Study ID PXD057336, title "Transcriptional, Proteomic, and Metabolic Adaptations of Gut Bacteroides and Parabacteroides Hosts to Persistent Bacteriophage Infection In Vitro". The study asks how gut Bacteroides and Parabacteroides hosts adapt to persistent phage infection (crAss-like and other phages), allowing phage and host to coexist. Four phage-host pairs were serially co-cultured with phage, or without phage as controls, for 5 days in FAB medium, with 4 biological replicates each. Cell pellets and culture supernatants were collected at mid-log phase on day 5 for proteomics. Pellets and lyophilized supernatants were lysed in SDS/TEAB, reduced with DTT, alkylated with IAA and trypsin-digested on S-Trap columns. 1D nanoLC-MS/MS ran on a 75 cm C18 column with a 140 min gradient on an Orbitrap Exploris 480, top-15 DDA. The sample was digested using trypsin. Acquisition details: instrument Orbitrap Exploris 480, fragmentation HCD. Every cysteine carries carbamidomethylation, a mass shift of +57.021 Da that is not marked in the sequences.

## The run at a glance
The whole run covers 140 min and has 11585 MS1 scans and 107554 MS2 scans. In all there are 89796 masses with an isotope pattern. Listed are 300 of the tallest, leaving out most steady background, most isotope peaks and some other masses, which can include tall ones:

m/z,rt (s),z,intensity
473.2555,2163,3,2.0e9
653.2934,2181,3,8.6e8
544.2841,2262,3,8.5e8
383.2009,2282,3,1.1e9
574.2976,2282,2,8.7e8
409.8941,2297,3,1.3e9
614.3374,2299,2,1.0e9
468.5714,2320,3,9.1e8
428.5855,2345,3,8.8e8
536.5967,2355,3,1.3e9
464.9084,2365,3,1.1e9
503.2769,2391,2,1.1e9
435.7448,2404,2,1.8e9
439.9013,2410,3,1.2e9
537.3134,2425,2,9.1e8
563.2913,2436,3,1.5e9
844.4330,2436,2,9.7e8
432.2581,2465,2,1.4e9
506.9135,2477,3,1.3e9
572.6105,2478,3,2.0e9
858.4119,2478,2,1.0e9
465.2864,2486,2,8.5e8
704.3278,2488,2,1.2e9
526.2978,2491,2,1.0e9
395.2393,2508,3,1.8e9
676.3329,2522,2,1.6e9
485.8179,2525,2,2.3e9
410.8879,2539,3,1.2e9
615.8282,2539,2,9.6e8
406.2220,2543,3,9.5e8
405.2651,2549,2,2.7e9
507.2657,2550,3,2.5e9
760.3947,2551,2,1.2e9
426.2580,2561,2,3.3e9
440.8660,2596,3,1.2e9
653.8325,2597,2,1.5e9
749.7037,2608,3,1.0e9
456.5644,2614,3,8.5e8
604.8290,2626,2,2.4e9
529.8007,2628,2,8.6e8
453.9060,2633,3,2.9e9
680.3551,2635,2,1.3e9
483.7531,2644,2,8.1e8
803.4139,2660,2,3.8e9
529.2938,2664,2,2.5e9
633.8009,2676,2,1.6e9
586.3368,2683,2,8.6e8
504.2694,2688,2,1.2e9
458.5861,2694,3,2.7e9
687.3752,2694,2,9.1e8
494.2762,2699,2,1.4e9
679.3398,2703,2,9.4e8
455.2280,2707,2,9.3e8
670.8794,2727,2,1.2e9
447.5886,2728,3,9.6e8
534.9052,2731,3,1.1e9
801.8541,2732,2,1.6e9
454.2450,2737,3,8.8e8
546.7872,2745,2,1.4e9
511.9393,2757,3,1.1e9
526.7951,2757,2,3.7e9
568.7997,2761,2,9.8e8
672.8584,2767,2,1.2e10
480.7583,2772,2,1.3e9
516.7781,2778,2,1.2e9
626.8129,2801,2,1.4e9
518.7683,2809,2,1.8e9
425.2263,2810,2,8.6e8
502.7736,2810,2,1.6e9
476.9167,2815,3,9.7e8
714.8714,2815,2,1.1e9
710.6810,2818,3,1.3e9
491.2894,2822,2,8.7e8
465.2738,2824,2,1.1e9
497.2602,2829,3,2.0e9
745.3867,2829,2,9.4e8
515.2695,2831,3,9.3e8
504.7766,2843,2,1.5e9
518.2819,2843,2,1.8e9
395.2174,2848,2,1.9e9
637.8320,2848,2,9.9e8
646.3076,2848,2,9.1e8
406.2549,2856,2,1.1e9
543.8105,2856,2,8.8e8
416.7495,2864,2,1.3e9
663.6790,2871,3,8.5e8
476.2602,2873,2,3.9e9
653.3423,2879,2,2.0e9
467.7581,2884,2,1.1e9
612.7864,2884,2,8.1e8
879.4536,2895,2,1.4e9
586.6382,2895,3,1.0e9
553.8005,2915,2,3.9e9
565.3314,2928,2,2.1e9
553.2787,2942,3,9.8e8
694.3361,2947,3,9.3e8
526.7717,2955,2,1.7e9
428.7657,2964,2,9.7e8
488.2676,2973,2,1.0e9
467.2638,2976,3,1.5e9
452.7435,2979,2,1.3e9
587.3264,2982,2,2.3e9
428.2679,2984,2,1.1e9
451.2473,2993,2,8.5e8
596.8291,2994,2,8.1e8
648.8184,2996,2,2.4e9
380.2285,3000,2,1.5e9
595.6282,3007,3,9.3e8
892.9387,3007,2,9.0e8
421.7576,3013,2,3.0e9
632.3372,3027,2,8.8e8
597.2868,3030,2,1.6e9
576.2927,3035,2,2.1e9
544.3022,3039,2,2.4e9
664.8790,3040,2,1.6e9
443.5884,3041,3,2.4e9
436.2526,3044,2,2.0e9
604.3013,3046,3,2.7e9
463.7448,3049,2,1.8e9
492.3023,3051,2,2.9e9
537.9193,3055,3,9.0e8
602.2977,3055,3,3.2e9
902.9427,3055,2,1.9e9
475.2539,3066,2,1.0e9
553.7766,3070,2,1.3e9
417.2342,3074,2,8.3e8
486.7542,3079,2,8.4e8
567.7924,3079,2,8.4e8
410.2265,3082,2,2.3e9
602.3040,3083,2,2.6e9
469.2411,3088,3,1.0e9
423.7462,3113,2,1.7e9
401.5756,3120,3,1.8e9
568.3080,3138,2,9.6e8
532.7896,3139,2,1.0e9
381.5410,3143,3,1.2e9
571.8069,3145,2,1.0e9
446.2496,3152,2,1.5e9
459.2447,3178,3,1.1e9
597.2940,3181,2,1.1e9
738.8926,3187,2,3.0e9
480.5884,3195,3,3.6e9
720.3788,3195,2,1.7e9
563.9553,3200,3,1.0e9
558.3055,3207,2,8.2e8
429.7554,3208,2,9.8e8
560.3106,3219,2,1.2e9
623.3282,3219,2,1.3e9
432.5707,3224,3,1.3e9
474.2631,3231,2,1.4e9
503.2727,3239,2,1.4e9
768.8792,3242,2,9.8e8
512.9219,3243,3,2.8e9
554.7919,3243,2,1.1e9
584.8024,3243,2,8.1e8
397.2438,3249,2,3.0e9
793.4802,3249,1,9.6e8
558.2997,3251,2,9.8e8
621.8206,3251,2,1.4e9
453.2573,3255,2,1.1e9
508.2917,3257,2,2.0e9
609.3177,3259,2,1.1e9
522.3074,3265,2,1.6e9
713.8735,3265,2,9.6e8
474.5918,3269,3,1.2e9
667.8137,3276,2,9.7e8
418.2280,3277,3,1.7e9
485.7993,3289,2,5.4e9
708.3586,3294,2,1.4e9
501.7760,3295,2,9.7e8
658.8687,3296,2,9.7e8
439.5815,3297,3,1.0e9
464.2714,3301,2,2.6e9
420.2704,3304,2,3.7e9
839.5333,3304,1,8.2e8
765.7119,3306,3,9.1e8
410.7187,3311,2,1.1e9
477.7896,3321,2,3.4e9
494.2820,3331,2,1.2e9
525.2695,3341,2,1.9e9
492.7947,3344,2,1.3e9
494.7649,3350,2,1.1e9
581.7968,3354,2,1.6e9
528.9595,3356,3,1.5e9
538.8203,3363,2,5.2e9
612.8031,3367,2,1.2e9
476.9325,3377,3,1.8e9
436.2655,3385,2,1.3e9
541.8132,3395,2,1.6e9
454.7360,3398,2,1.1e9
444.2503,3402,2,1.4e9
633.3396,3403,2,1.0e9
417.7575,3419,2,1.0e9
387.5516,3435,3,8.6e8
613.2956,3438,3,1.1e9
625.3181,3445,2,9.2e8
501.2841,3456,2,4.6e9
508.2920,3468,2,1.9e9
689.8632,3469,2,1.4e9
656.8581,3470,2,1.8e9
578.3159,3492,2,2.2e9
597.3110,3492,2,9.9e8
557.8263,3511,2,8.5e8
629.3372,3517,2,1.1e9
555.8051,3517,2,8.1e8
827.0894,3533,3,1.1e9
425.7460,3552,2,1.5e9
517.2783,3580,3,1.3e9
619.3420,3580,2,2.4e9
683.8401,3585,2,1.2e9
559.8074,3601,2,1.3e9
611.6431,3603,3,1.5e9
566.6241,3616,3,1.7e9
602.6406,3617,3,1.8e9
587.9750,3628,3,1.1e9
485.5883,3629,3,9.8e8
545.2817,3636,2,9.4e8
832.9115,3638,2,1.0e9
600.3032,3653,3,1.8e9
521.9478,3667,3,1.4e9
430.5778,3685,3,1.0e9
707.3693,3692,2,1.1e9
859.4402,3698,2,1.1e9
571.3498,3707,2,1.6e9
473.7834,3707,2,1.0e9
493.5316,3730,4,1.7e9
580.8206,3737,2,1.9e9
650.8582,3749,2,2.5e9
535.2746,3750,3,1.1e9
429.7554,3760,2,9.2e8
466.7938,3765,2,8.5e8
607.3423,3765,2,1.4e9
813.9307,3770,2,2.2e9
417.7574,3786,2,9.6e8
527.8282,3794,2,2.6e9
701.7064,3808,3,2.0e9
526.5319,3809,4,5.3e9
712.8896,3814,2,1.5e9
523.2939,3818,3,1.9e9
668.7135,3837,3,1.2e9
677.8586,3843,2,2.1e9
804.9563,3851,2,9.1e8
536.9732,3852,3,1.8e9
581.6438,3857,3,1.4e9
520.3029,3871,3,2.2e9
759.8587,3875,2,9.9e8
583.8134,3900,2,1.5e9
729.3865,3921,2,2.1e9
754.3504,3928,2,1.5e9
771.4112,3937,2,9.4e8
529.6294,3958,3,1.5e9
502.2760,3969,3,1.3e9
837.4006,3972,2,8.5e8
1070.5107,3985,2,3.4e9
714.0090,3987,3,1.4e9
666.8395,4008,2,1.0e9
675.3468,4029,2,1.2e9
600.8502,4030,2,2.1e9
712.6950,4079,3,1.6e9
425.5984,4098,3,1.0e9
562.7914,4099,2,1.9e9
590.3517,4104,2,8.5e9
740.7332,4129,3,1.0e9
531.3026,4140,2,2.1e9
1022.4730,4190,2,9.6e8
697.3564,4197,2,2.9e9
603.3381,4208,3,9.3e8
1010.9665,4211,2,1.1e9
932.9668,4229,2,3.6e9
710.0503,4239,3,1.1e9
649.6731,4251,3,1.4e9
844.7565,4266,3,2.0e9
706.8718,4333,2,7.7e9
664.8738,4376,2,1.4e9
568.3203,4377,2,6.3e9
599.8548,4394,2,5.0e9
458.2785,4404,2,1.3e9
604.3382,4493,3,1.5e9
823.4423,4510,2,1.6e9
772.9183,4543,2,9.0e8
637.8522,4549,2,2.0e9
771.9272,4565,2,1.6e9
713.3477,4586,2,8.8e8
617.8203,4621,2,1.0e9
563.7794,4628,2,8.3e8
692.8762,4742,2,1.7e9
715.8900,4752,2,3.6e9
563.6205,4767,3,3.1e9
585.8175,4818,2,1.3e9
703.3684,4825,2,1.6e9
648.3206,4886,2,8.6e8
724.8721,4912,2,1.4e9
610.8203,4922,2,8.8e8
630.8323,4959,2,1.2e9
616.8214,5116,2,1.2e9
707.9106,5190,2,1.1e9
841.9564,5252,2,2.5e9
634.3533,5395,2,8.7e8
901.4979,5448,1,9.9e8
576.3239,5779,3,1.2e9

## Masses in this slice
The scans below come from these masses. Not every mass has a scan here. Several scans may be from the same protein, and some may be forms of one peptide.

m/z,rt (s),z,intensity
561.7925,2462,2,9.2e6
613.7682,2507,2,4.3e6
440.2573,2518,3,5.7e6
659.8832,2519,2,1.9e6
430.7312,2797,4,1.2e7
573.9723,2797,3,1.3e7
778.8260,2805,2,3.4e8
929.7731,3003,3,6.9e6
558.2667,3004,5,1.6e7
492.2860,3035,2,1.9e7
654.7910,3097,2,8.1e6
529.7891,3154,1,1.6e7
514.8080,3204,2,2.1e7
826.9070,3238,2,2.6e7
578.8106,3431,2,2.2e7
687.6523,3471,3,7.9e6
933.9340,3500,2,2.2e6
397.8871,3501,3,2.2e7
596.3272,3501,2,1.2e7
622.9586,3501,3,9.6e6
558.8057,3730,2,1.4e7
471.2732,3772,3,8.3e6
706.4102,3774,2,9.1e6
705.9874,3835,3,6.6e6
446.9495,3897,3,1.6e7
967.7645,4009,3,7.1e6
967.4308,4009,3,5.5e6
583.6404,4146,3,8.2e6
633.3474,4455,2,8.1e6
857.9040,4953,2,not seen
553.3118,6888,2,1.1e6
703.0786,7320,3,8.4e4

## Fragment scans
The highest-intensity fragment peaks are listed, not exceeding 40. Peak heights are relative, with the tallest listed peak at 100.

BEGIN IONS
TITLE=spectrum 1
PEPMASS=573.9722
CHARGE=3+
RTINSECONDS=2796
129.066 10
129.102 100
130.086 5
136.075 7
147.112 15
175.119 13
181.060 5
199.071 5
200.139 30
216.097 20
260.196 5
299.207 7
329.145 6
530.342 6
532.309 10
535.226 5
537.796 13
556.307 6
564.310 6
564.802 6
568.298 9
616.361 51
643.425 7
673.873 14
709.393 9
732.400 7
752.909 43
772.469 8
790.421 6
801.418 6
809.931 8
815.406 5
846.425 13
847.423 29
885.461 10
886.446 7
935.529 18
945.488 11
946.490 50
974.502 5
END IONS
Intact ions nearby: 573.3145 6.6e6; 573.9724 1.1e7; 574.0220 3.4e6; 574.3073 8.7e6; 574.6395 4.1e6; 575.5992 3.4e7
Likeliest peptide: TNSADPAKYELNLKR, 99%
Peak identities: y1 (175.119), y4 (530.342), y5 (643.425), y6 (772.469), y7 (935.529), y10²⁺ (616.361), y11²⁺ (673.873), y12²⁺ (709.393), y13²⁺ (752.909), y14²⁺ (809.931), b2 (216.097), y3-NH3²⁺ (200.139), y14-NH3²⁺ (801.418), b2-NH3 (199.071), parent-NH3³⁺ (568.298), imm. Y (136.075)

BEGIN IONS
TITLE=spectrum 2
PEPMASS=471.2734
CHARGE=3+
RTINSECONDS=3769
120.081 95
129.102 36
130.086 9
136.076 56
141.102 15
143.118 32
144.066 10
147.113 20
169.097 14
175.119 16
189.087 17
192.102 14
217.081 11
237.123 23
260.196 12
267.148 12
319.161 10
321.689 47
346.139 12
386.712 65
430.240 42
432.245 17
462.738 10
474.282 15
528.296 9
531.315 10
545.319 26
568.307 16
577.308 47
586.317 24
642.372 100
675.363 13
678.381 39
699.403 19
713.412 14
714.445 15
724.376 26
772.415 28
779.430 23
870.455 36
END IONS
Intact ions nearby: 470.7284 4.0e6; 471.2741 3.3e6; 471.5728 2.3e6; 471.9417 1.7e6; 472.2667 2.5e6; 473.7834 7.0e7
Likeliest peptide: SSKPVSIAPALWR, 99%
Peak identities: y1 (175.119), y3 (474.282), y4 (545.319), y5 (642.372), y5²⁺ (321.689), y6 (713.412), b6 (586.317), b7 (699.403), y4-NH3 (528.296), b4-NH3²⁺ (192.102), b6-H2O (568.307)

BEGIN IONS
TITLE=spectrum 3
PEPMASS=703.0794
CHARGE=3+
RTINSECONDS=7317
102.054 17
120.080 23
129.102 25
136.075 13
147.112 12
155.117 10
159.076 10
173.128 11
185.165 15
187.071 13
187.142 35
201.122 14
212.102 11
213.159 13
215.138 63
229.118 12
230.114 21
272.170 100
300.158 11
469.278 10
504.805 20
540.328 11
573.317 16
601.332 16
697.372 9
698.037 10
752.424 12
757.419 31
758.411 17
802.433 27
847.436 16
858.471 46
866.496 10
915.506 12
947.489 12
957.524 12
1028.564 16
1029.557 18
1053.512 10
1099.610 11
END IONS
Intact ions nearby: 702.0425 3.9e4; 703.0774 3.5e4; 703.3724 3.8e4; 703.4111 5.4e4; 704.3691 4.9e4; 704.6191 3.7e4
Likeliest peptide: TLLASPLVAAAAAVTGVITDPR, 90%
Peak identities: y2 (272.170), y5 (601.332), y7 (757.419), y8 (858.471), y9 (957.524), y10 (1028.564), y11 (1099.610), b2 (215.138), a2 (187.142), int AS (159.076), int VT-CO (173.128), int LV-CO (185.165), int VT (201.122), int LV (213.159)

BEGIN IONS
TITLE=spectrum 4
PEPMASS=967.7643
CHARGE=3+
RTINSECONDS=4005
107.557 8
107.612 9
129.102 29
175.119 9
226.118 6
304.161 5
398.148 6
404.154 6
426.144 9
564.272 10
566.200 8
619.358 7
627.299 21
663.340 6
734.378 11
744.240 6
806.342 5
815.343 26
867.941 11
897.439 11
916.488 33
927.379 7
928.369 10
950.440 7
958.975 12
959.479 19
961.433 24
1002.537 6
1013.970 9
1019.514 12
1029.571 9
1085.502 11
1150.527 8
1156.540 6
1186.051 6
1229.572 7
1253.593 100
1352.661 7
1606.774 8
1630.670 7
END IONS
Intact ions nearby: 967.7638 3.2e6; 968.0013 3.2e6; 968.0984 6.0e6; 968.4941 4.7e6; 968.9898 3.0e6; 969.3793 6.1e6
Likeliest peptide: QPGCSACLAMNDDKVPAGMYAVSTSNR via the M+1 peak, 99%
Peak identities: y1 (175.119), y5 (564.272), y6 (663.340), y7 (734.378), y8 (897.439), y10 (1085.502), y11 (1156.540), y12 (1253.593), y12²⁺ (627.299), y13 (1352.661), y19²⁺ (1013.970), y21²⁺ (1150.527), y22²⁺ (1186.051), b2 (226.118), b4-NH3 (426.144), b7-NH3 (744.240), b9-H2O (927.379), b9-NH3 (928.369), b15-NH3 (1630.670), b15-H2O²⁺ (815.343), parent-H2O³⁺ (961.433)

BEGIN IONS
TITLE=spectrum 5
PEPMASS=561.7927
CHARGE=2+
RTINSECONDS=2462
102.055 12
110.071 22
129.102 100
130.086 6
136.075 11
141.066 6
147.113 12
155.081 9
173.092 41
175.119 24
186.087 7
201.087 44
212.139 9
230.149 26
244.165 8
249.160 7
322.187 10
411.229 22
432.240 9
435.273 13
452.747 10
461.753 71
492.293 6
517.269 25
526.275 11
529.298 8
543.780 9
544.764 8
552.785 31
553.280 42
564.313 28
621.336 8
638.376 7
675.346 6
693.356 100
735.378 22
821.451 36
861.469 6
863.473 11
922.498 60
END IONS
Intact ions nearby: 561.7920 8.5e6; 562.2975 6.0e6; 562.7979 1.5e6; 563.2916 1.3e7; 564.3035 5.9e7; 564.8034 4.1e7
Likeliest peptide: AETKEELFR, 99%
Peak identities: y1 (175.119), y2 (322.187), y3 (435.273), y4 (564.313), y5 (693.356), y6 (821.451), y6²⁺ (411.229), y7 (922.498), y7²⁺ (461.753), y8²⁺ (526.275), b2 (201.087), y5-H2O (675.346), y7-H2O²⁺ (452.747), y8-H2O²⁺ (517.269), a2 (173.092), parent-H2O²⁺ (552.785), parent-NH3²⁺ (553.280), int TK-H2O (212.139), int TK (230.149), imm. E (102.055)
Likely also present: EMKNEVAFR [z=2] - y4 (492.293), y5 (621.336), y6 (735.378), y7 (863.473)

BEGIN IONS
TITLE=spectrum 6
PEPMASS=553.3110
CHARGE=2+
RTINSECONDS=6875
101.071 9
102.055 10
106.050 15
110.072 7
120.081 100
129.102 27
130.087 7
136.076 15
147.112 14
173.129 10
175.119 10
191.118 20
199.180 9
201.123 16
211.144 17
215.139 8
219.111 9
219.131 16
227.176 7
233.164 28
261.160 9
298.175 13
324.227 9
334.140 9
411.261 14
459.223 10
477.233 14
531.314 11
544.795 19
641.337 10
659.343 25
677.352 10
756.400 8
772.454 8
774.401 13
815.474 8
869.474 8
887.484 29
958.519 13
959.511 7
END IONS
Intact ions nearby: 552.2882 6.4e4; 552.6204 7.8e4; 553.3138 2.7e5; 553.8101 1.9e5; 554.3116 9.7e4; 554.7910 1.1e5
Likeliest peptide: IFDTISPLLS, 99%
Peak identities: y1 (106.050), y2 (219.131), b2 (261.160), b4 (477.233), b6 (677.352), b7 (774.401), b8 (887.484), y2-H2O (201.123), y4-H2O (411.261), b4-H2O (459.223), b6-H2O (659.343), b7-H2O (756.400), b8-H2O (869.474), a2 (233.164), parent-NH3²⁺ (544.795), int LL-CO (199.180), int PL (211.144), int TI (215.139), int LL (227.176), int ISP (298.175), int PLL (324.227), imm. F (120.081)
Likely also present: FADLQEALAK [z=2] - y1 (147.112), b2 (219.111), b3 (334.140), y5 (531.314), y7 (772.454), y9 (958.519)

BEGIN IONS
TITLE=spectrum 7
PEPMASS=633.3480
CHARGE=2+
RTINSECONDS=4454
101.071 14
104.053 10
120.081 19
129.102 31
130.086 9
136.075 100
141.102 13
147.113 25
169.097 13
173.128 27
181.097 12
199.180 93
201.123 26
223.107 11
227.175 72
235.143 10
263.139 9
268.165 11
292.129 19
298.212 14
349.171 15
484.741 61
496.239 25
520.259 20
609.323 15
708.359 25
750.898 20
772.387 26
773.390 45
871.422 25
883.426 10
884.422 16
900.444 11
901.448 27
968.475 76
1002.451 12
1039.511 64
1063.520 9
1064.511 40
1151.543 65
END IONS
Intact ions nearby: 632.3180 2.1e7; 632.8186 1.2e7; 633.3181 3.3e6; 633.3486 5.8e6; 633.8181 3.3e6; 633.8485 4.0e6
Likeliest peptide: LIAPYSMITEK, 90%
Peak identities: y1 (147.113), y6 (708.359), y7 (871.422), y8 (968.475), y8²⁺ (484.741), y9 (1039.511), y9²⁺ (520.259), b2 (227.175), b3 (298.212), y1-H2O (129.102), y1-NH3 (130.086), a2 (199.180), int AP-CO (141.102), int AP (169.097), imm. M (104.053), imm. Y (136.075)
Likely also present: ISYQYIFSDK [z=2] - b2 (201.123), y3 (349.171), y4 (496.239), y5 (609.323), y6 (772.387), y7 (900.444)

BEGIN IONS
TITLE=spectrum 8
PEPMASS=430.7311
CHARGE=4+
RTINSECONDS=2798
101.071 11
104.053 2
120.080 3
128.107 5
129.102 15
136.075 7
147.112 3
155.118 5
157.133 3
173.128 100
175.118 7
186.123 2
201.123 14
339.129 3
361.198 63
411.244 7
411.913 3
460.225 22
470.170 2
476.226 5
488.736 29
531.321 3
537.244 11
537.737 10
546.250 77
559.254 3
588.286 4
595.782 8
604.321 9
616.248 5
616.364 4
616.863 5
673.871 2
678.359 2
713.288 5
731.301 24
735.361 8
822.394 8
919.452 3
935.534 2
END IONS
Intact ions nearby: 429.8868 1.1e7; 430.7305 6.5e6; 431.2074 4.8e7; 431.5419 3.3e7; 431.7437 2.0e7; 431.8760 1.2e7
The same neutral mass as scan 1, at another charge and at about the same time. Shared peaks include that scan's y1, y7, y10²⁺ and y11²⁺.
Likeliest peptide: TNSADPAKYELNLKR, 90%
Peak identities: y1 (175.118), y7 (935.534), y10²⁺ (616.364), y10³⁺ (411.244), y11²⁺ (673.871), b11²⁺ (595.782), imm. Y (136.075), y10²⁺ iso1 (616.863)

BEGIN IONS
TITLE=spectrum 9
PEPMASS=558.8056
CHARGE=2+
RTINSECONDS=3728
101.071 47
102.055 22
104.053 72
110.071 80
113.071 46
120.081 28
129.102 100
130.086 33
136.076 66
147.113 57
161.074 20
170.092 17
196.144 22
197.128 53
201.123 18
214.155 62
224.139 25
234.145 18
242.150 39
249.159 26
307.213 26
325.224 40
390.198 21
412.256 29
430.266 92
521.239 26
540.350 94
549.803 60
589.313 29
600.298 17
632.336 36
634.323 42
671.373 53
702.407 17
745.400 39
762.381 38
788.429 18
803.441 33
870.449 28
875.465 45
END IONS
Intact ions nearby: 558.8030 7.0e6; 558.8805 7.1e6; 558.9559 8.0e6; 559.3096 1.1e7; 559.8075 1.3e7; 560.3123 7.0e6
Likeliest peptide: QLIQLMNEK, 99%
Peak identities: y1 (147.113), y3 (390.198), y4 (521.239), y5 (634.323), y6 (762.381), y7 (875.465), b2 (242.150), y1-H2O (129.102), y1-NH3 (130.086), b2-H2O (224.139), a1 (101.071), a2 (214.155), parent-H2O²⁺ (549.803), imm. E (102.055), imm. M (104.053)

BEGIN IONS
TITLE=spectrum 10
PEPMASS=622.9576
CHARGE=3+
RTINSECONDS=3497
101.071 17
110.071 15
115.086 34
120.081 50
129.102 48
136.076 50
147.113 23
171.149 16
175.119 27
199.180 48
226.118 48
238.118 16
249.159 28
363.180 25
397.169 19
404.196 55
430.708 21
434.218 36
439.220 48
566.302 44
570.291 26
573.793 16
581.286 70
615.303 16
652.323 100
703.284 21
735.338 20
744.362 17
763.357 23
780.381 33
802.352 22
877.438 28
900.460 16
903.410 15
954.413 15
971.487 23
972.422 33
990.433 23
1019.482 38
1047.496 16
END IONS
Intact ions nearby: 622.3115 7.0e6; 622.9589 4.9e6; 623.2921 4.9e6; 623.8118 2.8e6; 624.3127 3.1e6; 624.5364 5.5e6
Likeliest peptide: LYCHEVTSPQAFAGMR, 99%
Peak identities: y1 (175.119), y3 (363.180), y4 (434.218), y5 (581.286), y6 (652.323), y7 (780.381), y8 (877.438), y8²⁺ (439.220), b5 (703.284), b6 (802.352), b7 (903.410), b8 (990.433), y7-NH3 (763.357), y8-NH3²⁺ (430.708), y10-H2O (1047.496), y11-H2O²⁺ (573.793), b8-H2O (972.422), a2 (249.159), int PQ (226.118), imm. Q (101.071), imm. H (110.071), imm. F (120.081), imm. Y (136.076)

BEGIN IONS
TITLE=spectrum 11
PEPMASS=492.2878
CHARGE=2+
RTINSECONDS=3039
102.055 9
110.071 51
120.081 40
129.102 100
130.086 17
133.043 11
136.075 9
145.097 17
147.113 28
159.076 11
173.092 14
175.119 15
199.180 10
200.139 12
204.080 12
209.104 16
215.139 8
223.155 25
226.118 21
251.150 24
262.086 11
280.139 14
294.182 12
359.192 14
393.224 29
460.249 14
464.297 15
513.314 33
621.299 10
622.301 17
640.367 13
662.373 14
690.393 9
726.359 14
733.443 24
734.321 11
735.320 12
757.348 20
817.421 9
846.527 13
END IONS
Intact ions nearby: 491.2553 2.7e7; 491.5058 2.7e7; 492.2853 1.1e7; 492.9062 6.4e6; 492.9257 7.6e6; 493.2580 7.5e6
Likeliest peptide: HLAASPLFK, 99%
Peak identities: y1 (147.113), y2 (294.182), b2 (251.150), b4 (393.224), b7 (690.393), y1-H2O (129.102), y1-NH3 (130.086), a2 (223.155), imm. H (110.071), imm. F (120.081)

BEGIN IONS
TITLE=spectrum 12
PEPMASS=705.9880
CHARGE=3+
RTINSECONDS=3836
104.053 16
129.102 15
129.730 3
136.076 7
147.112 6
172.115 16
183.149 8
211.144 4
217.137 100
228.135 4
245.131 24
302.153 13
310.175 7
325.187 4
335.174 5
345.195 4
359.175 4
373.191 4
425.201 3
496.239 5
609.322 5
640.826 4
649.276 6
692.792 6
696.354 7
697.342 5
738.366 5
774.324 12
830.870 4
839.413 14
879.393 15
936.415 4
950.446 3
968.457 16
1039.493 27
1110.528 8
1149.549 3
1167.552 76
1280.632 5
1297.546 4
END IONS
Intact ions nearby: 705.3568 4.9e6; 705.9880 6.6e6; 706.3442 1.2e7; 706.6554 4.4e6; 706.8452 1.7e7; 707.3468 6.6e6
Likeliest peptide: no confident match
Some peaks fit a peptide that may have been co-isolated: MIGAAETELADYK [z=2] - y1 (147.112), b2 (245.131), b3 (302.153), y2 (310.175), b4 (373.191), y3 (425.201), y4 (496.239), y5 (609.322), y6 (738.366), y7 (839.413), y8 (968.457), y9 (1039.493), y10 (1110.528), y11 (1167.552), y12 (1280.632)

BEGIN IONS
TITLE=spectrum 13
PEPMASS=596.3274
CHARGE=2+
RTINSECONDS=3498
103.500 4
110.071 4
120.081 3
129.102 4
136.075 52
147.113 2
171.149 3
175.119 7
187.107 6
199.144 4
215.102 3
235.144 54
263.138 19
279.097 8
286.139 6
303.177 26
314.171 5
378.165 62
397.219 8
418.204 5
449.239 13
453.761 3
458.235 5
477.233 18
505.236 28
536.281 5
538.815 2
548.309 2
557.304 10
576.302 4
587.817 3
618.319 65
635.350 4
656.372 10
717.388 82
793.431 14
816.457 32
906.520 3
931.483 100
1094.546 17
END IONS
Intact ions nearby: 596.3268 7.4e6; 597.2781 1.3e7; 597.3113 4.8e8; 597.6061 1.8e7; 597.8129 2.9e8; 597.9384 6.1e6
Likeliest peptide: N(deam)GIIHVVGPER, 99%
Peak identities: y1 (175.119), y4 (458.235), y5 (557.304), y6 (656.372), y7 (793.431), y7²⁺ (397.219), y8 (906.520), y8²⁺ (453.761), y10²⁺ (538.815), b3 (286.139), b5 (536.281), b6 (635.350), b6-NH3 (618.319), b7-NH3 (717.388), parent-NH3²⁺ (587.817), imm. H (110.071)

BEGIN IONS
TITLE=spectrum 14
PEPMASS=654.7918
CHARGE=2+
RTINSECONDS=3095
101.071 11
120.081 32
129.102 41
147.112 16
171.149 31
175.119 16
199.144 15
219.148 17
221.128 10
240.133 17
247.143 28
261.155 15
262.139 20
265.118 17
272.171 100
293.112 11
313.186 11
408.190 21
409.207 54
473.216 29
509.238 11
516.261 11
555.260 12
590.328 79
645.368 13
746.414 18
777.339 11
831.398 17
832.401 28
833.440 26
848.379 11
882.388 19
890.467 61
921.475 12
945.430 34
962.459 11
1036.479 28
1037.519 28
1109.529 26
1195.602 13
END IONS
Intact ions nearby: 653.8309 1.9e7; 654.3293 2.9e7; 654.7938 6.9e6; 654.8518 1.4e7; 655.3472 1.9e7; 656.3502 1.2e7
Likeliest peptide: EYAPAGEEWEK, 90%
Peak identities: y1 (147.112), y6 (777.339), y7 (848.379), y8 (945.430), y8²⁺ (473.216), b2 (293.112), y1-H2O (129.102), a2 (265.118)
Likely also present: IGTFGSTTAQAVR [z=2] - y1 (175.119), y6 (645.368), y7 (746.414), y8 (833.440), y9 (890.467), y12 (1195.602)

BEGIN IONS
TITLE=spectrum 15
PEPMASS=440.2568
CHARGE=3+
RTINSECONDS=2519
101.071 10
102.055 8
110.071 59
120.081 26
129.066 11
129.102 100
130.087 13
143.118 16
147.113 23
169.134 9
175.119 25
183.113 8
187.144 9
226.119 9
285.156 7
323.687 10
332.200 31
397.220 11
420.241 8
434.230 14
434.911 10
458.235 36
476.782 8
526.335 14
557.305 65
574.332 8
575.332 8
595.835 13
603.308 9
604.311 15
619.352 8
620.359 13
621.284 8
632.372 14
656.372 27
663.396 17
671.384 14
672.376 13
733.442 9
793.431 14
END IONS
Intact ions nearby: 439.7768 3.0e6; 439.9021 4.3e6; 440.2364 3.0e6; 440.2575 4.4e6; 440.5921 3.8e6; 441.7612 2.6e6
Relative to scan 13, the neutral mass is about 127.11 Da heavier. The peaks in common include scan 13's y1, y4, y5, y6, y7 and y7²⁺. Moved by the same mass: that scan's b5 to 663.396 (b6 here).
Likeliest peptide: KNGIIHVVGPER, 99%
Peak identities: y1 (175.119), y4 (458.235), y5 (557.305), y6 (656.372), y7 (793.431), y7²⁺ (397.220), y11²⁺ (595.835), b5 (526.335), b6 (663.396), b6²⁺ (332.200), b2-NH3 (226.119), b6-NH3²⁺ (323.687), int NGI (285.156), imm. E (102.055), imm. H (110.071)

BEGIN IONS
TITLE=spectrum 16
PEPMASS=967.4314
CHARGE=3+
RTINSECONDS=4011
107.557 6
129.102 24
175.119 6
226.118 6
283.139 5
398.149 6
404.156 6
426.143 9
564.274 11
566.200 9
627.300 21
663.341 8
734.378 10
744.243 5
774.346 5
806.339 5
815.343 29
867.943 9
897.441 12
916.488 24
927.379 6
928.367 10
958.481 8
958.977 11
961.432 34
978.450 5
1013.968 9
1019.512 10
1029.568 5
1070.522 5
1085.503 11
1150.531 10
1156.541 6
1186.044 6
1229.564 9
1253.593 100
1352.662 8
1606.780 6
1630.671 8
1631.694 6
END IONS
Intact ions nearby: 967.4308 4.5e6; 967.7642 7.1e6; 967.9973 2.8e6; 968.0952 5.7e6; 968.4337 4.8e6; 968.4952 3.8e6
Likeliest peptide: QPGCSACLAMNDDKVPAGMYAVSTSNR, 99%
Peak identities: y1 (175.119), y5 (564.274), y6 (663.341), y7 (734.378), y8 (897.441), y10 (1085.503), y11 (1156.541), y12 (1253.593), y12²⁺ (627.300), y13 (1352.662), y18²⁺ (978.450), y19²⁺ (1013.968), y21²⁺ (1150.531), y22²⁺ (1186.044), y23²⁺ (1229.564), b2 (226.118), b3 (283.139), b4-NH3 (426.143), b7-NH3 (744.243), b9-H2O (927.379), b9-NH3 (928.367), b15-NH3 (1630.671), b15-H2O²⁺ (815.343), parent-H2O³⁺ (961.432)
Likely also present: SLKGDYNQLPEAPALYR [z=2] - y8 (916.488), b9 (1019.512), y9 (1029.568), y14 (1606.780)

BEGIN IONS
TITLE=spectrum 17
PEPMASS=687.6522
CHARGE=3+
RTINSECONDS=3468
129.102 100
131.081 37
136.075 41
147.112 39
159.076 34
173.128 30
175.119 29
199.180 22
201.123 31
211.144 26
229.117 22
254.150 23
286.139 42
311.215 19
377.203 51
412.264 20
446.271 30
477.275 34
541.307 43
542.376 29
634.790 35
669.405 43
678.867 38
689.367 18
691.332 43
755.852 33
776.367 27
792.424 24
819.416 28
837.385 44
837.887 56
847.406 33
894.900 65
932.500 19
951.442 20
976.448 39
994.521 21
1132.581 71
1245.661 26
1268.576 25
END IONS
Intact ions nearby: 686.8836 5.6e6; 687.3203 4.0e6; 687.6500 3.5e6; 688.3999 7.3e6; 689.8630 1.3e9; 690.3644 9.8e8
Likeliest peptide: ASLDYELGDDQKEGTGSFK via the M+1 peak, 90%
Peak identities: y1 (147.112), y12 (1268.576), y12²⁺ (634.790), y13²⁺ (691.332), y14²⁺ (755.852), y15²⁺ (837.385), y16²⁺ (894.900), y17²⁺ (951.442), b2 (159.076), y1-H2O (129.102), b3-H2O (254.150), a2 (131.081), int LGD (286.139), imm. Y (136.075), y15²⁺ iso1 (837.887)

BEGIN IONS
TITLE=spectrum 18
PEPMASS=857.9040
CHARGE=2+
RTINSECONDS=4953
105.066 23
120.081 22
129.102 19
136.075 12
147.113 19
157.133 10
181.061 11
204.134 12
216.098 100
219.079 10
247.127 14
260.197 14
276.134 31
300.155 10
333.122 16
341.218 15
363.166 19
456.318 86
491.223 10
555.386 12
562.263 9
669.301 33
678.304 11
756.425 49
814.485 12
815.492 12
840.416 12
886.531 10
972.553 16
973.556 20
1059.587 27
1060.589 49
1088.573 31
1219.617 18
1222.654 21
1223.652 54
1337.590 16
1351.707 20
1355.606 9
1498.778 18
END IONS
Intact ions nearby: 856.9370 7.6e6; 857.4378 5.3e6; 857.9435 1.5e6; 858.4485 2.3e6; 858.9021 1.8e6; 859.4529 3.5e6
Likeliest peptide: SMNYMGFQPGEGVLGK, 90%
Peak identities: y1 (147.113), y2 (204.134), y8 (756.425), y11 (1088.573), y12 (1219.617), b2 (219.079), b3 (333.122), y1-H2O (129.102), imm. F (120.081), imm. Y (136.075)
Likely also present: SQFQYSSAMQVPVLK [z=2] - b2 (216.098), y2 (260.197), b3 (363.166), y4 (456.318), b4 (491.223), y5 (555.386), y7 (814.485), y9 (972.553), y10 (1059.587), y11 (1222.654)

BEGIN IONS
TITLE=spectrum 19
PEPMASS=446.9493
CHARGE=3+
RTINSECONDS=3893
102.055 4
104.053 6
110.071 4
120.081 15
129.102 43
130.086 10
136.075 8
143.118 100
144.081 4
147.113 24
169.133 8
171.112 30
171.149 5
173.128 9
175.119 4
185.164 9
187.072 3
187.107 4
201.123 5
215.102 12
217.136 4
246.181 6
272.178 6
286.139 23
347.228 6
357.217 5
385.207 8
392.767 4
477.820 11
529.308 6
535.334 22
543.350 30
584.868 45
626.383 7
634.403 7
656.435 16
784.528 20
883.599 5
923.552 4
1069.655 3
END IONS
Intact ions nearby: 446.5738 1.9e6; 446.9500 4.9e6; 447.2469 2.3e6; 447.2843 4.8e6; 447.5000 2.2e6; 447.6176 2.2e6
Likeliest peptide: AVVDAVKIPVTVK, 99%
Peak identities: y1 (147.113), y2 (246.181), y3 (347.228), y5 (543.350), y5²⁺ (272.178), y6 (656.435), y7 (784.528), y7²⁺ (392.767), y8 (883.599), y9²⁺ (477.820), y10 (1069.655), y10²⁺ (535.334), y11²⁺ (584.868), y12²⁺ (634.403), b2 (171.112), b4 (385.207), y1-H2O (129.102), y1-NH3 (130.086), a2 (143.118), int VT-CO (173.128), int DA (187.072), int VD-CO (187.107), int VT (201.123), int VD (215.102), int VDA (286.139)

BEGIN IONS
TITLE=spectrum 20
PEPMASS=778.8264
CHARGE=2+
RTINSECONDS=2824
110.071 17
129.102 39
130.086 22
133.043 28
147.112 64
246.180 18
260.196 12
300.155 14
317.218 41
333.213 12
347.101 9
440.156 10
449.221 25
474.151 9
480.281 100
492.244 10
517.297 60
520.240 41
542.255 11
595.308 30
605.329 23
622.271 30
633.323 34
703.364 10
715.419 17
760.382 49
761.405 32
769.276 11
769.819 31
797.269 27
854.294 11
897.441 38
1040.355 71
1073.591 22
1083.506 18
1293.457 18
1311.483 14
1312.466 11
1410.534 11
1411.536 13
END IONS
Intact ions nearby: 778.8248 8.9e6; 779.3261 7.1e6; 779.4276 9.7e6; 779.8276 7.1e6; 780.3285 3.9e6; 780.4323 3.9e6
Likeliest peptide: unknown

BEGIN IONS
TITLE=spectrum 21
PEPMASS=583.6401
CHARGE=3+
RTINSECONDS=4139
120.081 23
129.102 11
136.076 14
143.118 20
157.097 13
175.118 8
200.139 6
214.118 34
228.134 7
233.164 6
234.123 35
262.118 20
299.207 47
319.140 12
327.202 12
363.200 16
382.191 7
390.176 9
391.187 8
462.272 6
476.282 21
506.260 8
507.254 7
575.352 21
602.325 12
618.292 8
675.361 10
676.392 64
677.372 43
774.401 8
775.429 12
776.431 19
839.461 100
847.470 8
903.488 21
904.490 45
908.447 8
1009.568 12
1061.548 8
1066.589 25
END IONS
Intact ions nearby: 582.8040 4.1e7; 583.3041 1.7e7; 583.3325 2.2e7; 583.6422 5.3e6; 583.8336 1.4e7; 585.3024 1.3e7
Likeliest peptide: MHIPIIGNGDVTTPQR, 90%
Peak identities: y1 (175.118), y5 (602.325), b3 (382.191), b13²⁺ (675.361)
Likely also present: VGGIYTVLSTR [z=2] - b2 (157.097), b3 (214.118), b4 (327.202), y3 (363.200), y4 (476.282), y5 (575.352), y7 (839.461), y9 (1009.568), y10 (1066.589)

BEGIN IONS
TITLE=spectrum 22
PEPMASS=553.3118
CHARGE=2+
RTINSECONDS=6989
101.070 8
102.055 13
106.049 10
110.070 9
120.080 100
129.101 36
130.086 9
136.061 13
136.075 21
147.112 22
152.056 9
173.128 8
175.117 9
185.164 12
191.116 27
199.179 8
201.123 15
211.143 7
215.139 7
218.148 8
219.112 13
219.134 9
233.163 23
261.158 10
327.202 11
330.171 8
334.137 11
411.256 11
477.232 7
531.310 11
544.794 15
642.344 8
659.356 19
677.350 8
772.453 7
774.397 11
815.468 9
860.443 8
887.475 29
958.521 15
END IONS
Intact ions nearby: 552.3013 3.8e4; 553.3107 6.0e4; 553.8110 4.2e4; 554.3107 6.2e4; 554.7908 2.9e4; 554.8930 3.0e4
Same precursor as scan 6, but 2 min later. The peaks in common include scan 6's b2, b4, b6, b7, b8, y1 and y2.
Likeliest peptide: IFDTISPLLS, 99%
Peak identities: y1 (106.049), y2 (219.134), b2 (261.158), b4 (477.232), b6 (677.350), b7 (774.397), b8 (887.475), y2-H2O (201.123), y4-H2O (411.256), a2 (233.163), parent-NH3²⁺ (544.794), int PL (211.143), int TI (215.139), imm. F (120.080)

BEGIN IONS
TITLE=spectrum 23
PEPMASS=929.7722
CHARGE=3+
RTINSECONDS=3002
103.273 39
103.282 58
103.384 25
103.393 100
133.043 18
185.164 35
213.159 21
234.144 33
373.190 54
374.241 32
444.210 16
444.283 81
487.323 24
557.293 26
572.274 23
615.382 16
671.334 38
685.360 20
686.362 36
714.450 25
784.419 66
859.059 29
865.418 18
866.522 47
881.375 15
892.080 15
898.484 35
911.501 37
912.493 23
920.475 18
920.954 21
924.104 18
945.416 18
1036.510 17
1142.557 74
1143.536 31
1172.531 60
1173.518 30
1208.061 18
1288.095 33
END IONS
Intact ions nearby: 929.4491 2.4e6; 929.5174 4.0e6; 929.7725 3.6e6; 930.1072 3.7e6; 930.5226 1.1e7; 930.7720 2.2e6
Likeliest peptide: IVCMPDHNTPTHDQDKPIEDPISK, 90%
Peak identities: y2 (234.144), y4 (444.283), y8 (898.484), y18²⁺ (1036.510), y20²⁺ (1142.557), y21²⁺ (1208.061), y22²⁺ (1288.095), y22³⁺ (859.059), y23³⁺ (892.080), b2 (213.159), b3 (373.190), b15²⁺ (881.375), b16²⁺ (945.416), b20²⁺ (1172.531), y6-NH3 (671.334), y7-NH3 (784.419), a2 (185.164), parent-NH3³⁺ (924.104), imm. C(cam) (133.043)

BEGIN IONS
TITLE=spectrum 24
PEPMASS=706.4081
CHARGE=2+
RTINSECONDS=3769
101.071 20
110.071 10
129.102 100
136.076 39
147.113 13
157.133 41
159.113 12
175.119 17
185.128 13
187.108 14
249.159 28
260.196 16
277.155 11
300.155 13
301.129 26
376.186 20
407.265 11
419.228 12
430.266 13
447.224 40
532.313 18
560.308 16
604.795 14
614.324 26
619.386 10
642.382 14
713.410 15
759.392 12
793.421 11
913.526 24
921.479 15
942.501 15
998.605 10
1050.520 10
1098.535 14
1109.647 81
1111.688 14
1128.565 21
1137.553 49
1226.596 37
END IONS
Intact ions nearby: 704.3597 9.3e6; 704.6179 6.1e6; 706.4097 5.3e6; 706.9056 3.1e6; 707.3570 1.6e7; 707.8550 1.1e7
Likeliest peptide: SSKPVSIAPALWR, 99%
Peak identities: y1 (175.119), y6 (713.410), y8 (913.526), y10 (1109.647)
Likely also present: YLSEQEVNYLR [z=2] - b2 (277.155), y6 (793.421), y7 (921.479), y8 (1050.520), y9 (1137.553)

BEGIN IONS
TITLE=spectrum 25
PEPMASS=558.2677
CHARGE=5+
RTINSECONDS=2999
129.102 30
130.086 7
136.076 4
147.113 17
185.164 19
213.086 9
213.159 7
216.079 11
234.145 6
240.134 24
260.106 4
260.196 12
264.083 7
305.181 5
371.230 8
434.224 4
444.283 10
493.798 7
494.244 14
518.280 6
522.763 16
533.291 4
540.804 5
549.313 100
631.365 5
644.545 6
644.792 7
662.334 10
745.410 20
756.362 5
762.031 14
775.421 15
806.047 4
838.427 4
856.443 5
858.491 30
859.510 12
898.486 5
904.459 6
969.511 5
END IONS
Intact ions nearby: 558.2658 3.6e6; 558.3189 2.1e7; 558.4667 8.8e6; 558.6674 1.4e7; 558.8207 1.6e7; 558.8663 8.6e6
The same neutral mass as scan 23, in a different charge state and at about the same time. Recurring here: scan 23's b2, y2, y4 and y8.
Likeliest peptide: IVCMPDHNTPTHDQDKPIEDPISK, 90%
Peak identities: y1 (147.113), y2 (234.145), y4 (444.283), y8 (898.486), y20³⁺ (762.031), b2 (213.159), y1-H2O (129.102), y1-NH3 (130.086), a2 (185.164)
Likely also present: EKINLEELK [z=2] - y2 (260.196), b3 (371.230), y4 (518.280), y5 (631.365), y6 (745.410), b7 (856.443), y7 (858.491)

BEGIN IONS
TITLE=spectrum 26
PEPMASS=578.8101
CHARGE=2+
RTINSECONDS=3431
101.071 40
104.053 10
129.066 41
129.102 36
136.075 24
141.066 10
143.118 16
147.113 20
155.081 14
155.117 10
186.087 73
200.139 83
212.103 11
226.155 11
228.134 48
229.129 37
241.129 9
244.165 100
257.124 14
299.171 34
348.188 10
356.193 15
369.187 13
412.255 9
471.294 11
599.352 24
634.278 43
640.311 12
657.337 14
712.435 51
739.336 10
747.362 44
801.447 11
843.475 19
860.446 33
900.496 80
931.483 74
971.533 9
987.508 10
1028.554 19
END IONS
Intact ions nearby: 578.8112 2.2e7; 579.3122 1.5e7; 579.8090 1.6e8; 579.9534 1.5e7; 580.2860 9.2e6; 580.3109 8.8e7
Likeliest peptide: GAGAGMLQNIPK, 99%
Peak identities: y1 (147.113), y2 (244.165), y4 (471.294), y5 (599.352), y6 (712.435), y7 (843.475), y8 (900.496), y9 (971.533), y10 (1028.554), b2 (129.066), b3 (186.087), b4 (257.124), y1-H2O (129.102), y2-H2O (226.155), a2 (101.071), a4 (229.129), int LQN (356.193), imm. M (104.053)
Likely also present: NIALLGNDGSGK [z=2] - b2 (228.134), b3 (299.171), y4 (348.188), b4 (412.255), y7 (634.278), y8 (747.362), y9 (860.446), y10 (931.483)

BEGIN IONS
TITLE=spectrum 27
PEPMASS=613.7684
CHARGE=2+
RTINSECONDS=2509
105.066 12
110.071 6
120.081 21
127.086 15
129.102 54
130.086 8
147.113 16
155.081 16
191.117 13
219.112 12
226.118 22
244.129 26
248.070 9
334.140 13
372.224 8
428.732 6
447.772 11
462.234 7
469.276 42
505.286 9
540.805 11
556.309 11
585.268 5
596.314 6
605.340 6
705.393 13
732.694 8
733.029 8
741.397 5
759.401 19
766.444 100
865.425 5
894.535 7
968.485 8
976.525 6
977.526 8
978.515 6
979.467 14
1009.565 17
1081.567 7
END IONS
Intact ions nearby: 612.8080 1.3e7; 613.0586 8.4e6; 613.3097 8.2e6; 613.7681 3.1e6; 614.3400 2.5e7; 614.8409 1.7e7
Likeliest peptide: SCNCPNIAYK, 90%
Peak identities: y1 (147.113), y6 (705.393), y7 (865.425), y8 (979.467), b2 (248.070), y1-H2O (129.102), y1-NH3 (130.086)

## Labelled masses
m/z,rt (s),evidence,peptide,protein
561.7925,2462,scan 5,AETKEELFR,dusB
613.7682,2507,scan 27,SCNCPNIAYK,DUF4434 domain-containing protein (A0AAQ0RSR7)
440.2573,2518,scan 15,KNGIIHVVGPER,leuC
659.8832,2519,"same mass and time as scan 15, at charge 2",KNGIIHVVGPER,leuC
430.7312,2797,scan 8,TNSADPAKYELNLKR,DUF4434 domain-containing protein (A0AAQ0RSR7)
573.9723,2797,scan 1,TNSADPAKYELNLKR,DUF4434 domain-containing protein (A0AAQ0RSR7)
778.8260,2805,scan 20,unknown,-
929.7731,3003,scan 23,IVCMPDHNTPTHDQDKPIEDPISK,leuC
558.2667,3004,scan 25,IVCMPDHNTPTHDQDKPIEDPISK,leuC
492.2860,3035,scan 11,HLAASPLFK,dusB
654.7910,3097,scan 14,EYAPAGEEWEK,leuC
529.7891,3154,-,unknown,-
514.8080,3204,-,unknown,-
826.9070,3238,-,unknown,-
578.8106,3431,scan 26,GAGAGMLQNIPK,dusB
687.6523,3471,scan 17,ASLDYELGDDQKEGTGSFK via the M+1 peak,DUF4434 domain-containing protein (A0AAQ0RSR7)
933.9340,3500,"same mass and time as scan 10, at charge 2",LYCHEVTSPQAFAGMR,leuC
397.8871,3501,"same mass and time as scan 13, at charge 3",N(deam)GIIHVVGPER,leuC
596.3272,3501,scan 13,N(deam)GIIHVVGPER,leuC
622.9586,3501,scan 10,LYCHEVTSPQAFAGMR,leuC
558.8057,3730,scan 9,QLIQLMNEK,Helix-turn-helix domain-containing protein (A0A6I2NAW0)
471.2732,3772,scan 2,SSKPVSIAPALWR,DUF4434 domain-containing protein (A0AAQ0RSR7)
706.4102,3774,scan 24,SSKPVSIAPALWR,DUF4434 domain-containing protein (A0AAQ0RSR7)
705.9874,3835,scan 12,unknown,-
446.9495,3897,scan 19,AVVDAVKIPVTVK,dusB
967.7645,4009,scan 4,QPGCSACLAMNDDKVPAGMYAVSTSNR via the M+1 peak,leuC
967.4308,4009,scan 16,QPGCSACLAMNDDKVPAGMYAVSTSNR,leuC
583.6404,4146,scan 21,MHIPIIGNGDVTTPQR,dusB
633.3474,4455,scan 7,LIAPYSMITEK,Helix-turn-helix domain-containing protein (A0A6I2NAW0)
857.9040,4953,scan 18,SMNYMGFQPGEGVLGK,leuC
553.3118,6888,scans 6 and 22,IFDTISPLLS,dusB
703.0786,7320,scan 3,TLLASPLVAAAAAVTGVITDPR,leuC

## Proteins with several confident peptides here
- Scans 1, 2, 8, 17, 24 and 27: 4 peptides of DUF4434 domain-containing protein (DWX27_06690, A0AAQ0RSR7, Bacteroides intestinalis). These scans cover residues 71-89, 341-355, 415-427 and 495-504 of its 553 residues.
- Scans 3, 4, 10, 13, 14, 15, 16, 18, 23 and 25: 8 peptides of 3-isopropylmalate dehydratase large subunit (leuC, A0A3E4KQD2, Bacteroides intestinalis). These scans cover residues 29-44, 56-79, 103-114, 246-256, 320-335, 402-428 and 440-461 of its 464 residues.
- Scans 5, 6, 11, 19, 21, 22 and 26: 6 peptides of tRNA-dihydrouridine synthase (dusB, A0A412NTQ8, Bacteroides intestinalis). These scans cover residues 110-121, 128-140, 196-211, 285-293 and 308-326 of its 326 residues.
- Scans 7 and 9: 2 peptides of Helix-turn-helix domain-containing protein (GKD58_09290, A0A6I2NAW0, Parabacteroides distasonis). These scans cover residues 103-122 of its 160 residues.